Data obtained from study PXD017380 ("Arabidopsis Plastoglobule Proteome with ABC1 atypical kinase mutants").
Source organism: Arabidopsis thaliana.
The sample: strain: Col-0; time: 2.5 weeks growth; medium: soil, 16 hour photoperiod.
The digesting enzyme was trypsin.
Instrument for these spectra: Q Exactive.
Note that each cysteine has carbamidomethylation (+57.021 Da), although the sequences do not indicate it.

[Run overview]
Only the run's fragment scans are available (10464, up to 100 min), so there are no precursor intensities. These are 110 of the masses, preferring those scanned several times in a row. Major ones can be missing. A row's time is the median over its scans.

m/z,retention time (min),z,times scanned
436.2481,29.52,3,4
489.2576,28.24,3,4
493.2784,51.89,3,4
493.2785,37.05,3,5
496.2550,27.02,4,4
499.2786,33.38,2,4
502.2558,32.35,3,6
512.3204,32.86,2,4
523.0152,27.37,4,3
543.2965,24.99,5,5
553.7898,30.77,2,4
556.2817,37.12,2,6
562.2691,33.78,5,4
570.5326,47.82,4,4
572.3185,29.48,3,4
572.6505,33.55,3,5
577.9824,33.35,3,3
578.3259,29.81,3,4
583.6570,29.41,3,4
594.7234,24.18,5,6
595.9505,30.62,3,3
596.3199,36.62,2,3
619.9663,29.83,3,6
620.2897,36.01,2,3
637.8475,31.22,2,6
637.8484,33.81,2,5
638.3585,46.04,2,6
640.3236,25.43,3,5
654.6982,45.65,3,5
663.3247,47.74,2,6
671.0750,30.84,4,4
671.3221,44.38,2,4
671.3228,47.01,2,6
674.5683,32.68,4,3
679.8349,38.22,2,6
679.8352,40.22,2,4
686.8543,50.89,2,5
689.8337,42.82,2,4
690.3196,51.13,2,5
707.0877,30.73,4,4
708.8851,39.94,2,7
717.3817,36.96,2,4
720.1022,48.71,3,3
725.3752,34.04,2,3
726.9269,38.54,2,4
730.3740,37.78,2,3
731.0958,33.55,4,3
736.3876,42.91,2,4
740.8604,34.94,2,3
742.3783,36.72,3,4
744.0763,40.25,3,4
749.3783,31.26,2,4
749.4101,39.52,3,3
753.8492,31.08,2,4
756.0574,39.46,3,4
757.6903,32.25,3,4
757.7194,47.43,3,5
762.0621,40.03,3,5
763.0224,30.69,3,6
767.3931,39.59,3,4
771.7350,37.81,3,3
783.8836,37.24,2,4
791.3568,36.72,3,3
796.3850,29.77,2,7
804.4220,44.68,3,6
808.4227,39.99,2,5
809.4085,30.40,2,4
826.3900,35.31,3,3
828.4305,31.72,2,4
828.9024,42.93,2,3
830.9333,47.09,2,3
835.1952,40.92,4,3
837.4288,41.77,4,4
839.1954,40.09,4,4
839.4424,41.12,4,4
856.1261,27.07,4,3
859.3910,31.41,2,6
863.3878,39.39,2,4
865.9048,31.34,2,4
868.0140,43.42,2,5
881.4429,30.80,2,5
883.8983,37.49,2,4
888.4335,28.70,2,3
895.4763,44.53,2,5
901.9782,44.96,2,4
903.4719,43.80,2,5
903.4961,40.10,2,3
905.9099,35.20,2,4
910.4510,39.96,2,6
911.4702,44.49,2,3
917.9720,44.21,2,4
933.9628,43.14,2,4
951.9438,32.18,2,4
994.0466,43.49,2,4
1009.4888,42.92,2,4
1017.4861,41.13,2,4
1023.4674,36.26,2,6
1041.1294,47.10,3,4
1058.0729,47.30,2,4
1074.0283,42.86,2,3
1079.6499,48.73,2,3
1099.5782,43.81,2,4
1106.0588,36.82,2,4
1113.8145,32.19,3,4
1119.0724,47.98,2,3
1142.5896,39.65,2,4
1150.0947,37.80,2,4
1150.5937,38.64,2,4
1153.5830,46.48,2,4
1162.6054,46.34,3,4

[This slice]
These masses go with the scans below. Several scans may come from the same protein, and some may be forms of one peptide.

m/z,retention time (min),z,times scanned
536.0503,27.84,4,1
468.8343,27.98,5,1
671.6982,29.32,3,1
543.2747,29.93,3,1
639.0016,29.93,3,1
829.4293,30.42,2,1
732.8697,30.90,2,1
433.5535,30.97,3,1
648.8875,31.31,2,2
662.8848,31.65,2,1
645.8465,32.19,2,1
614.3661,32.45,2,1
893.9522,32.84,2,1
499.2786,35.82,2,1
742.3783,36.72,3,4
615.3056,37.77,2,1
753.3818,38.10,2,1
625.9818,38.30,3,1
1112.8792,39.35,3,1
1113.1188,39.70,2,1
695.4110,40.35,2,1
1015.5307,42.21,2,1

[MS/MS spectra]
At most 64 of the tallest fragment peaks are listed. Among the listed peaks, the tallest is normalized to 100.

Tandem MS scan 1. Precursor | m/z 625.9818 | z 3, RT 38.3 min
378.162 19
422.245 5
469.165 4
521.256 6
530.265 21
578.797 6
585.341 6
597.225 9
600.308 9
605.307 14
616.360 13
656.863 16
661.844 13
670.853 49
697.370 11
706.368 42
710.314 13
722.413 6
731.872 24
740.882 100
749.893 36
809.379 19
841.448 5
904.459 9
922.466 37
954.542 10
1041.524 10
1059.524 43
Fragment matches:
y3 +PFD: 378.16
b4: 469.17
b6 +AG: 597.23
b7 +L: 710.31
b8 +V: 809.38
b9 +L: 922.47
b10 +H: 1059.52
b10++: 530.27
b11++ +P: 578.80
b13++ +AL: 670.85
b14++ +A: 706.37
b15++ +S: 749.89
b9-H2O: 904.46
b10-H2O: 1041.52
b10-H2O++: 521.26
b12-H2O++: 605.31
b13-H2O++: 661.84
b14-H2O++: 697.37
b15-H2O++: 740.88
Proposed peptide: HTDDAGLVLHPALASPFD (99%)
Source protein: Galactolipid galactosyltransferase SFR2, chloroplastic (SFR2, Q93Y07)

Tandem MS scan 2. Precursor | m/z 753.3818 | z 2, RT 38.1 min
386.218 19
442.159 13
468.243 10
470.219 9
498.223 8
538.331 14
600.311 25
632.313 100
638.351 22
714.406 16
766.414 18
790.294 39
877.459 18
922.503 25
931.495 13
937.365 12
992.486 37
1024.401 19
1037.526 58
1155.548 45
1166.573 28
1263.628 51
Fragment matches:
y4: 468.24
y6 +GL: 638.35
y7 +Q: 766.41
y9 +GV: 922.50
y10 +D: 1037.53
y11 +E: 1166.57
y12 +P: 1263.63
y12++: 632.31
internal-PEDGV: 498.22
Proposed peptide: EIPEDGVQGLFSSK (99%)
Source protein: Mitochondrial Rho GTPase 1 (MIRO1, Q8RXF8)

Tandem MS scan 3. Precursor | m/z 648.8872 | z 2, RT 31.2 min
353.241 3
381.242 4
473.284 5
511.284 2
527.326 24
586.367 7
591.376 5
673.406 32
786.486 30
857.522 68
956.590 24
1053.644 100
Fragment matches:
y4: 473.28
y5 +I: 586.37
y6 +S: 673.41
y7 +L: 786.49
y8 +A: 857.52
y9 +V: 956.59
y10 +P: 1053.64
y10++: 527.33
y11++ +K: 591.38
b5: 511.28
Proposed peptide: DKPVALSIVQAR (99%)
Source protein: Photosystem I P700 chlorophyll a apoprotein A2 (psaB, P56767)

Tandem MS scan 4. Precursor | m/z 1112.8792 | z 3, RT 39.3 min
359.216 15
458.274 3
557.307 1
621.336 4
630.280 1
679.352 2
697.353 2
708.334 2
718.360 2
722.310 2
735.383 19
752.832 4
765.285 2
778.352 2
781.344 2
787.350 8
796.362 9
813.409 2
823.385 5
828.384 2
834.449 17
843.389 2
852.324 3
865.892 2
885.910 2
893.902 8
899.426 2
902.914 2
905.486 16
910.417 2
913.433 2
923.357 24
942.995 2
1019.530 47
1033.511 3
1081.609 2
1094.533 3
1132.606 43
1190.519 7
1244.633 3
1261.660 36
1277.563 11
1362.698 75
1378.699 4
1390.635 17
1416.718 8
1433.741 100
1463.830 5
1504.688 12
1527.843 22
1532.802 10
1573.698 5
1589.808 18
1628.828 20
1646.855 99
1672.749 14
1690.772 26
Fragment matches:
y4: 458.27
y5 +Y: 621.34
y6 +N: 735.38
y7 +V: 834.45
y8 +A: 905.49
y9 +N: 1019.53
y10 +I: 1132.61
y11 +E: 1261.66
y12 +T: 1362.70
y13 +A: 1433.74
y14 +V: 1532.80
y16 +GG: 1646.86
b7: 852.32
b8 +A: 923.36
b11 +PLG: 1190.52
b12 +S: 1277.56
b13 +L: 1390.64
b14 +N: 1504.69
b14++: 752.83
b15++ +S: 796.36
b16 +V: 1690.77
b18++ +GG: 902.91
y6-NH3: 718.36
y11-NH3: 1244.63
y13-NH3: 1416.72
y16-H2O: 1628.83
b12-H2O++: 630.28
b15-H2O: 1573.70
b15-H2O++: 787.35
b16-H2O: 1672.75
b17-NH3++: 865.89
b18-H2O++: 893.90
Proposed peptide: SAEYM[Dioxidation]THAPLGSLNSVGGVATEINAVNYVSPR (85%) or something unlisted (15%)
Source protein: Photosystem II CP43 reaction center protein (psbC, P56778)

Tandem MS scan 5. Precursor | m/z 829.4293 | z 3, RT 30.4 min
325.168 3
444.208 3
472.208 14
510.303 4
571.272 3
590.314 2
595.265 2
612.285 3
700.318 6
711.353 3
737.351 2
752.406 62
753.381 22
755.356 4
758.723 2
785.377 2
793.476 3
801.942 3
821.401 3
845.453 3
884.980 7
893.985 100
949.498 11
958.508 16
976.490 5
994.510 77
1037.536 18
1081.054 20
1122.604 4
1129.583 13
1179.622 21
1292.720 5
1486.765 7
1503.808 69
Fragment matches:
y5: 612.29
y6 +V: 711.35
y9 +PSV: 994.51
y10 +K: 1122.60
y11 +G: 1179.62
y11++: 590.31
y12 +I: 1292.72
y14 +PN: 1503.81
y14++: 752.41
y15++ +V: 801.94
y16++ +S: 845.45
y17++ +P: 893.99
y18++ +E: 958.51
y20++ +SA: 1037.54
y21++ +S: 1081.05
y22++ +P: 1129.58
b6: 571.27
b7 +E: 700.32
y5-NH3: 595.27
y9-H2O: 976.49
y14-NH3: 1486.77
y17-H2O++: 884.98
y18-H2O++: 949.50
internal-PSSAE: 472.21
internal-PNIGK: 510.30
Proposed peptide: LDPSSAEPSVPNIGKPSVVNHEGR (99%)
Source protein: F13K23.5 protein (F13K23.5, Q9LPW9)

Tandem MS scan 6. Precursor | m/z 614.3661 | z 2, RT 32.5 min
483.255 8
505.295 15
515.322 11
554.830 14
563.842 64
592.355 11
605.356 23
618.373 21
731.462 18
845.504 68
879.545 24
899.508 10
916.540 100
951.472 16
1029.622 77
Fragment matches:
y3 +RW[Oxidation]K: 505.30
y4 +I: 618.37
y5 +L: 731.46
y6 +N: 845.50
y7 +A: 916.54
y8 +L: 1029.62
y8++: 515.32
y9++ +P: 563.84
b8: 879.55
y7-NH3: 899.51
b6-H2O: 592.36
p-H2O++: 605.36
Proposed peptide: TPLANLIRW[Oxidation]K (75%) or something unlisted (25%)
Source protein: Photosystem I P700 chlorophyll a apoprotein A2 (psaB, P56767), if the peptide is right

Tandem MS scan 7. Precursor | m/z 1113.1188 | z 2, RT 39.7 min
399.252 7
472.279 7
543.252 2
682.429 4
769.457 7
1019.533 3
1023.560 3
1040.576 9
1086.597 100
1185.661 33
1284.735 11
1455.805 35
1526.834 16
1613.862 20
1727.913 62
Fragment matches:
y6: 682.43
y7 +S: 769.46
y10 +PGY: 1086.60
y11 +V: 1185.66
y12 +V: 1284.74
y14 +GN: 1455.81
y15 +A: 1526.83
y16 +S: 1613.86
y17 +N: 1727.91
b11: 1040.58
b11-NH3: 1023.56
Proposed peptide: SVVLVNSAGNVVPGYSPLPISR (90%)
Source protein: DNA photolyase (At4g25290, F4JSJ6)

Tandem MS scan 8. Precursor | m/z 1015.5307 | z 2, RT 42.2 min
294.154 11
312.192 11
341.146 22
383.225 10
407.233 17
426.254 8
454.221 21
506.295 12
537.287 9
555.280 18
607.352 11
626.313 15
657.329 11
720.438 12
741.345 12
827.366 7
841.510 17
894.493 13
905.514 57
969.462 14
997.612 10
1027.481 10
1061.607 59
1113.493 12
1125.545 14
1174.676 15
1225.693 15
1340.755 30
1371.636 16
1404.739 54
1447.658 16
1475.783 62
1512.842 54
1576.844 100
Fragment matches:
y3 +LM[Oxidation]K: 407.23
y4 +V: 506.30
y5 +T: 607.35
y6 +L: 720.44
y9 +GGA: 905.51
y11 +GV: 1061.61
y12 +L: 1174.68
y14 +DD: 1404.74
y15 +A: 1475.78
y16 +T: 1576.84
b4: 341.15
b5 +I: 454.22
b6 +T: 555.28
b7 +A: 626.31
b8 +D: 741.35
b10 +DL: 969.46
b12 +GV: 1125.55
y11-CH4SO: 997.61
internal-PIT: 312.19
Proposed peptide: AGDPITADDLGVGGALTVLM[Oxidation]K (99%)
Source protein: Formate--tetrahydrofolate ligase (THFS, Q9SPK5)

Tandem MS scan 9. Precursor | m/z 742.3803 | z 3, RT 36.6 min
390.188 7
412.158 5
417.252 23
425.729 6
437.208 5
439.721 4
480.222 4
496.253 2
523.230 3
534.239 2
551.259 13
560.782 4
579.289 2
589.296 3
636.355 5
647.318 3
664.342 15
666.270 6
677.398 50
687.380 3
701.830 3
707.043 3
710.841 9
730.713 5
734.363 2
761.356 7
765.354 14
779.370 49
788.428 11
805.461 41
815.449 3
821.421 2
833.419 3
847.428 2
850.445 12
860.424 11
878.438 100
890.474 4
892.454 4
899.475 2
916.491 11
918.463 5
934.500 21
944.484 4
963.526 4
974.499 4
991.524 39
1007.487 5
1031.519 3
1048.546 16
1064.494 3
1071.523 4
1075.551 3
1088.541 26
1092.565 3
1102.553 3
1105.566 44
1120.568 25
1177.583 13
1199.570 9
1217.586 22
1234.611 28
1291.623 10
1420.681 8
Fragment matches: none made
Proposed peptide: not identified

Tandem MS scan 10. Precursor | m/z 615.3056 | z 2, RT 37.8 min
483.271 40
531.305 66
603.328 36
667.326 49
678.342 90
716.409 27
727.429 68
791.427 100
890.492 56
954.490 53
Fragment matches:
y4: 531.31
y5 +M[Oxidation]: 678.34
y6 +L: 791.43
y7 +Y: 954.49
y6-CH4SO: 727.43
y7-CH4SO: 890.49
Proposed peptide: SSTYLM[Oxidation]GWLR (90%)
Source protein: Photosystem I P700 chlorophyll a apoprotein A2 (psaB, P56767)

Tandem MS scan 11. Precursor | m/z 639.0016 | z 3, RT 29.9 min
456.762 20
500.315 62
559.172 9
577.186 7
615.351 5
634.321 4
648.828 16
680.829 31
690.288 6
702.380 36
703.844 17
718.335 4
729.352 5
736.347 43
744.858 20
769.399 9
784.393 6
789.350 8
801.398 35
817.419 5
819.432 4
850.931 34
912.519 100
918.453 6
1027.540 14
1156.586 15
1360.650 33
Fragment matches:
y4: 500.32
y5 +D: 615.35
y6 +S: 702.38
y8 +PI: 912.52
y8++: 456.76
y9 +D: 1027.54
y10 +E: 1156.59
y12 +GM[Oxidation]: 1360.65
y12++: 680.83
y13++ +Q: 744.86
y14++ +I: 801.40
y15++ +V: 850.93
y12-CH4SO++: 648.83
y13-NH3++: 736.35
y14-CH4SO++: 769.40
Proposed peptide: TLVIQGM[Oxidation]EDPISDPQKK (99%)
Source protein: DNA photolyase (At4g25290, F4JSJ6)

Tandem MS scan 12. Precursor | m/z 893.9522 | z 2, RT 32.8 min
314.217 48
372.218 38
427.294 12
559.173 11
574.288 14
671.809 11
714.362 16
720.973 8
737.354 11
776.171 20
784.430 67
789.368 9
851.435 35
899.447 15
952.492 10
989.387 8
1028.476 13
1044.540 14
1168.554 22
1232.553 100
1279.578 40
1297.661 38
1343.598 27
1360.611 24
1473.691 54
Against scan 11, this peptide measures about 128.09 Da lighter. Moved by the same mass: scan 11's y4 to 372.22 (y3 here), y6 to 574.29 (y5 here), y8 to 784.43 (y7 here), y9 to 899.45 (y8 here), y10 to 1028.48 (y9 here).
Fragment matches:
y3 +PQK: 372.22
y5 +SD: 574.29
y7 +PI: 784.43
y8 +D: 899.45
y9 +E: 1028.48
y11 +GM[Oxidation]: 1232.55
y12 +Q: 1360.61
y13 +I: 1473.69
y13++: 737.35
b4: 427.29
y11-CH4SO: 1168.55
y12-NH3: 1343.60
y12-H2O++: 671.81
Proposed peptide: TLVIQGM[Oxidation]EDPISDPQK (99%)
Source protein: DNA photolyase (At4g25290, F4JSJ6)

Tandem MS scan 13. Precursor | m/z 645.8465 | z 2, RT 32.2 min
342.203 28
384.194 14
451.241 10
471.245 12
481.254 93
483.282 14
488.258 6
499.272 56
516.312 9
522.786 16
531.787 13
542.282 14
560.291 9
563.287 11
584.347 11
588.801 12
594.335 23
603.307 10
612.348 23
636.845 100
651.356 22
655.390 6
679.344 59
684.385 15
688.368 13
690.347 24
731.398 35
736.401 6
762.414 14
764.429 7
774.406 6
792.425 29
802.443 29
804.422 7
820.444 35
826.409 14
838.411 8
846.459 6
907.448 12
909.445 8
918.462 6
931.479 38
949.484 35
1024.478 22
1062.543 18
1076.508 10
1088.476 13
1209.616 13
Fragment matches:
y6: 612.35
y8 +AH: 820.44
y9 +E: 949.48
y10++ +L: 531.79
b3 +DLL: 342.20
b4 +E: 471.25
b5 +A: 542.28
b6 +H: 679.34
b7 +I: 792.43
y9-H2O: 931.48
y10-H2O++: 522.79
a7: 764.43
p-H2O++: 636.85
Proposed peptide: DLLEAHIPP[Oxidation]GGR (70%) or something unlisted (30%)
Source protein: Photosystem I P700 chlorophyll a apoprotein A2 (psaB, P56767), if the peptide is right

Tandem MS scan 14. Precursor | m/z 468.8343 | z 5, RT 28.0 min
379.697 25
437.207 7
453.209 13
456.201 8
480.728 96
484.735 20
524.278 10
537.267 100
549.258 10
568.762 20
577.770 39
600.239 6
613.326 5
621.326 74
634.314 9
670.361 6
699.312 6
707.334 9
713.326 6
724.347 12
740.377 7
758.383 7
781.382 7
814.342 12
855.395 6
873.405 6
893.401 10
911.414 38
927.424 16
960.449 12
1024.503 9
Fragment matches:
y4: 524.28
y5 +P: 621.33
y6 +H: 758.38
y6++: 379.70
y7 +D: 873.41
y7++: 437.21
y8 +S: 960.45
y8++: 480.73
y9++ +L: 537.27
b6: 613.33
b9++ +PEE: 484.74
b10++ +E: 549.26
b11++ +G: 577.77
b12++ +L: 634.31
y6-H2O: 740.38
y7-H2O: 855.40
b11-H2O++: 568.76
internal-LSDH: 453.21
Proposed peptide: KDPGSKPEEEGLLSDHPYVDK (99%)
Source protein: Protein PLASTID TRANSCRIPTIONALLY ACTIVE 10 (PTAC10, F4JF21)

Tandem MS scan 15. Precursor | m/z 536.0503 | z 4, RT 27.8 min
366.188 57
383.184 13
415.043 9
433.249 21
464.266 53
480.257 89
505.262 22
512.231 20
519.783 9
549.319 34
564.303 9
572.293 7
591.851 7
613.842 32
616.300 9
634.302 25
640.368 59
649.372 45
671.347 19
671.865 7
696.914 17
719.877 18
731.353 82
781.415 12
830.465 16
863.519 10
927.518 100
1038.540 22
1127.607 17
Fragment matches:
y5: 505.26
y6 +E: 634.30
y7 +P: 731.35
y7++: 366.19
b8: 863.52
b10++ +PH: 549.32
b12++ +LS: 649.37
b12+++: 433.25
y6-H2O: 616.30
b12-H2O++: 640.37
b13-H2O++: 696.91
Proposed peptide: KILTAAQHPHLSIPETEAGK (90%)
Source protein: Mitochondrial Rho GTPase 1 (MIRO1, Q8RXF8)

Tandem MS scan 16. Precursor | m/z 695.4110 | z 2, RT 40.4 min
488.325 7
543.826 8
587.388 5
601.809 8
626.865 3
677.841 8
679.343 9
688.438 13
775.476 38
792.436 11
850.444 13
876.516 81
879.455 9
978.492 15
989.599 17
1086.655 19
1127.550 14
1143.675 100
Fragment matches:
y4: 488.33
y5 +V: 587.39
y6 +T: 688.44
y7 +S: 775.48
y8 +T: 876.52
y9 +I: 989.60
y10 +P: 1086.66
y10++: 543.83
y11 +G: 1143.68
Proposed peptide: FVGPITSTVLSLR (99%)
Source protein: Cycloartenol synthase (CAS1, P38605)

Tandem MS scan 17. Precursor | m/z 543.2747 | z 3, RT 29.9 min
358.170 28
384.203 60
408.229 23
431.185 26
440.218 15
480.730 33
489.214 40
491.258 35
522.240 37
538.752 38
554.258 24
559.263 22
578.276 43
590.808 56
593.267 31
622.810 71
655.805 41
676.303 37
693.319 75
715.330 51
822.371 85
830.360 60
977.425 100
Fragment matches:
y3 +FNK: 408.23
y10++: 622.81
b3 +FVH: 384.20
b8++: 480.73
b9++ +M[Oxidation]: 554.26
y10-CH4SO++: 590.81
b5-NH3: 578.28
internal-PNID: 440.22
internal-M[Oxidation]IFN: 522.24
Proposed peptide: FVHPNIDHM[Oxidation]IFNK (90%)
Source protein: Protein PLASTID TRANSCRIPTIONALLY ACTIVE 10 (PTAC10, F4JF21)

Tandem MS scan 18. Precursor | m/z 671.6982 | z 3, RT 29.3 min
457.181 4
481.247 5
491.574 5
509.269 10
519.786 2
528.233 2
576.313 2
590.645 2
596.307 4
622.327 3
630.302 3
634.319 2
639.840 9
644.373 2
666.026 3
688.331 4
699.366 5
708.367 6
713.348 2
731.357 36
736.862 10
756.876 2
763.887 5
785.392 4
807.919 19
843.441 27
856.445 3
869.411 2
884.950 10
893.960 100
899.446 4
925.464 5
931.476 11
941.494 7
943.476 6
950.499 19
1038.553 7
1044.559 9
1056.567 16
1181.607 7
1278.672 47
Fragment matches:
y7: 731.36
y9 +SI: 931.48
y10 +L: 1044.56
y11 +H: 1181.61
y12 +P: 1278.67
y12++: 639.84
y13++ +H: 708.37
y15++ +AQ: 807.92
y16++ +A: 843.44
y17++ +T: 893.96
y17+++: 596.31
y18++ +L: 950.50
y7-H2O: 713.35
y13-H2O++: 699.37
y14-NH3++: 763.89
y17-H2O++: 884.95
y18-H2O++: 941.49
b11-H2O++: 576.31
p-NH3+++: 666.03
internal-PETEA: 528.23
Proposed peptide: ILTAAQHPHLSIPETEAGK (99%)
Source protein: Mitochondrial Rho GTPase 1 (MIRO1, Q8RXF8)

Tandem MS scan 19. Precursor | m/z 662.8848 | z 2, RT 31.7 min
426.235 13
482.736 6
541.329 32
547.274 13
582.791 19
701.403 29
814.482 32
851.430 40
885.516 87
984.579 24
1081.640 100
Fragment matches:
y6: 701.40
y7 +L: 814.48
y8 +A: 885.52
y9 +V: 984.58
y10 +P: 1081.64
y10++: 541.33
Proposed peptide: DKPVALS[Formyl]IVQAR (35%) or something unlisted (65%)
Source protein: Photosystem I P700 chlorophyll a apoprotein A2 (psaB, P56767), if the peptide is right

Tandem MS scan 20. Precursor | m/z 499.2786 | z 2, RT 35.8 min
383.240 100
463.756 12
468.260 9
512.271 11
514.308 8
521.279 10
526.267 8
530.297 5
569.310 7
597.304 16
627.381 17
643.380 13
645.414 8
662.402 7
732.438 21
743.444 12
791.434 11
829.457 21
Fragment matches:
y4: 530.30
y5 +L: 643.38
y6 +W: 829.46
y7++ +P: 463.76
b4: 468.26
b5 +E: 597.30
y3-H2O: 383.24
a5: 569.31
internal-PWLE: 526.27
Proposed peptide: APWLEP[Oxidation]LR (65%) or APW[Oxidation]LEPLR (10%) or something unlisted (25%)
Source protein: Photosystem II CP43 reaction center protein (psbC, P56778), if the peptide is right

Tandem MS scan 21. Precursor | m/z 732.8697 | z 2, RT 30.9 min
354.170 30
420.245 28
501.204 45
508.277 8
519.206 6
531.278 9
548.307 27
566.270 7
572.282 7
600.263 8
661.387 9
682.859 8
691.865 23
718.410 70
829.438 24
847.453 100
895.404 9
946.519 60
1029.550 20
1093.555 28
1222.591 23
Fragment matches:
y4: 420.25
y5 +Q: 548.31
y6 +I: 661.39
y7 +G: 718.41
y8 +E: 847.45
y9 +V: 946.52
y10 +M[Oxidation]: 1093.56
y11 +E: 1222.59
b4: 519.21
y5-NH3: 531.28
y8-H2O: 829.44
y10-CH4SO: 1029.55
b3-H2O: 354.17
b4-H2O: 501.20
b5-H2O: 600.26
Proposed peptide: ELEM[Oxidation]VEGIQSVSK (99%)
Source protein: F13K23.5 protein (F13K23.5, Q9LPW9)

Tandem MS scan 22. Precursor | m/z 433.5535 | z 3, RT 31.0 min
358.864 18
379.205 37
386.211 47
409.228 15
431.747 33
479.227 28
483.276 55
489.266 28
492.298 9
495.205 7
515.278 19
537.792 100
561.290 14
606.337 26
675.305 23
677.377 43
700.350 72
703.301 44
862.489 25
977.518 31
Fragment matches:
y4: 386.21
y5 +P: 483.28
y9++: 479.23
b4: 495.21
b6 +AH: 703.30
a6: 675.31
Proposed peptide: DLLEAHIPPGGR plus an aluminium ion in place of three protons (+23.958 Da), site not determined (40%) or something unlisted (60%)
Source protein: Photosystem I P700 chlorophyll a apoprotein A2 (psaB, P56767), if the peptide is right

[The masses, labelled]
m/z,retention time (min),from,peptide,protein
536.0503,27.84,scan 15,KILTAAQHPHLSIPETEAGK,MIRO1
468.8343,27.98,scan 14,KDPGSKPEEEGLLSDHPYVDK,PTAC10
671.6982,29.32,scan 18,ILTAAQHPHLSIPETEAGK,MIRO1
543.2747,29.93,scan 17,FVHPNIDHM[Oxidation]IFNK,PTAC10
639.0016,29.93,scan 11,TLVIQGM[Oxidation]EDPISDPQKK,DNA photolyase (F4JSJ6)
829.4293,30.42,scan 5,LDPSSAEPSVPNIGKPSVVNHEGR,F13K23.5
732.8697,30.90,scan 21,ELEM[Oxidation]VEGIQSVSK,F13K23.5
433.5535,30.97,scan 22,"DLLEAHIPPGGR and an aluminium ion in place of three protons (+23.958 Da), position not fixed by the fragments (only a guess)","psaB, if the peptide is right"
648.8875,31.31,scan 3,DKPVALSIVQAR,psaB
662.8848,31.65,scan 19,DKPVALS[Formyl]IVQAR (only a guess),"psaB, if the peptide is right"
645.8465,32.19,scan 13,DLLEAHIPP[Oxidation]GGR (uncertain),"psaB, if the peptide is right"
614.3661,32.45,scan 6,TPLANLIRW[Oxidation]K (uncertain),"psaB, if the peptide is right"
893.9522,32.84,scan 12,TLVIQGM[Oxidation]EDPISDPQK,DNA photolyase (F4JSJ6)
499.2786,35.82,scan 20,APWLEP[Oxidation]LR (uncertain),"psbC, if the peptide is right"
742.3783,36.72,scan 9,unassigned,-
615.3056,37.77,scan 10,SSTYLM[Oxidation]GWLR,psaB
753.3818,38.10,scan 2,EIPEDGVQGLFSSK,MIRO1
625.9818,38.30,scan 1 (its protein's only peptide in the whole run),HTDDAGLVLHPALASPFD,SFR2 (rests on one peptide)
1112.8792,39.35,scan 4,SAEYM[Dioxidation]THAPLGSLNSVGGVATEINAVNYVSPR,psbC
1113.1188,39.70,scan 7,SVVLVNSAGNVVPGYSPLPISR,DNA photolyase (F4JSJ6)
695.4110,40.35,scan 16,FVGPITSTVLSLR,CAS1
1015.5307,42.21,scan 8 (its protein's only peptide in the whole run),AGDPITADDLGVGGALTVLM[Oxidation]K,THFS (rests on one peptide)

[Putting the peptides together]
- Scans 2, 15 and 18: 3 peptides of Mitochondrial Rho GTPase 1 (MIRO1, Q8RXF8). These scans cover residues 484-497 and 588-607 of its 648 residues.
- Scans 3 and 10: 2 peptides of Photosystem I P700 chlorophyll a apoprotein A2 (psaB, P56767). These scans cover residues 612-621 and 695-706 of its 734 residues. Scans 6, 13, 19 and 22 may belong here too.
- Scans 5 and 21: 2 peptides of F13K23.5 protein (F13K23.5, Q9LPW9). These scans cover residues 371-394 and 702-714 of its 775 residues.
- Scans 7, 11 and 12: 3 peptides of DNA photolyase (At4g25290, F4JSJ6). These scans cover residues 510-531 and 613-629 of its 692 residues.
- Scans 14 and 17: 2 peptides of Protein PLASTID TRANSCRIPTIONALLY ACTIVE 10 (PTAC10, F4JF21). These scans cover residues 341-353 and 383-403 of its 668 residues.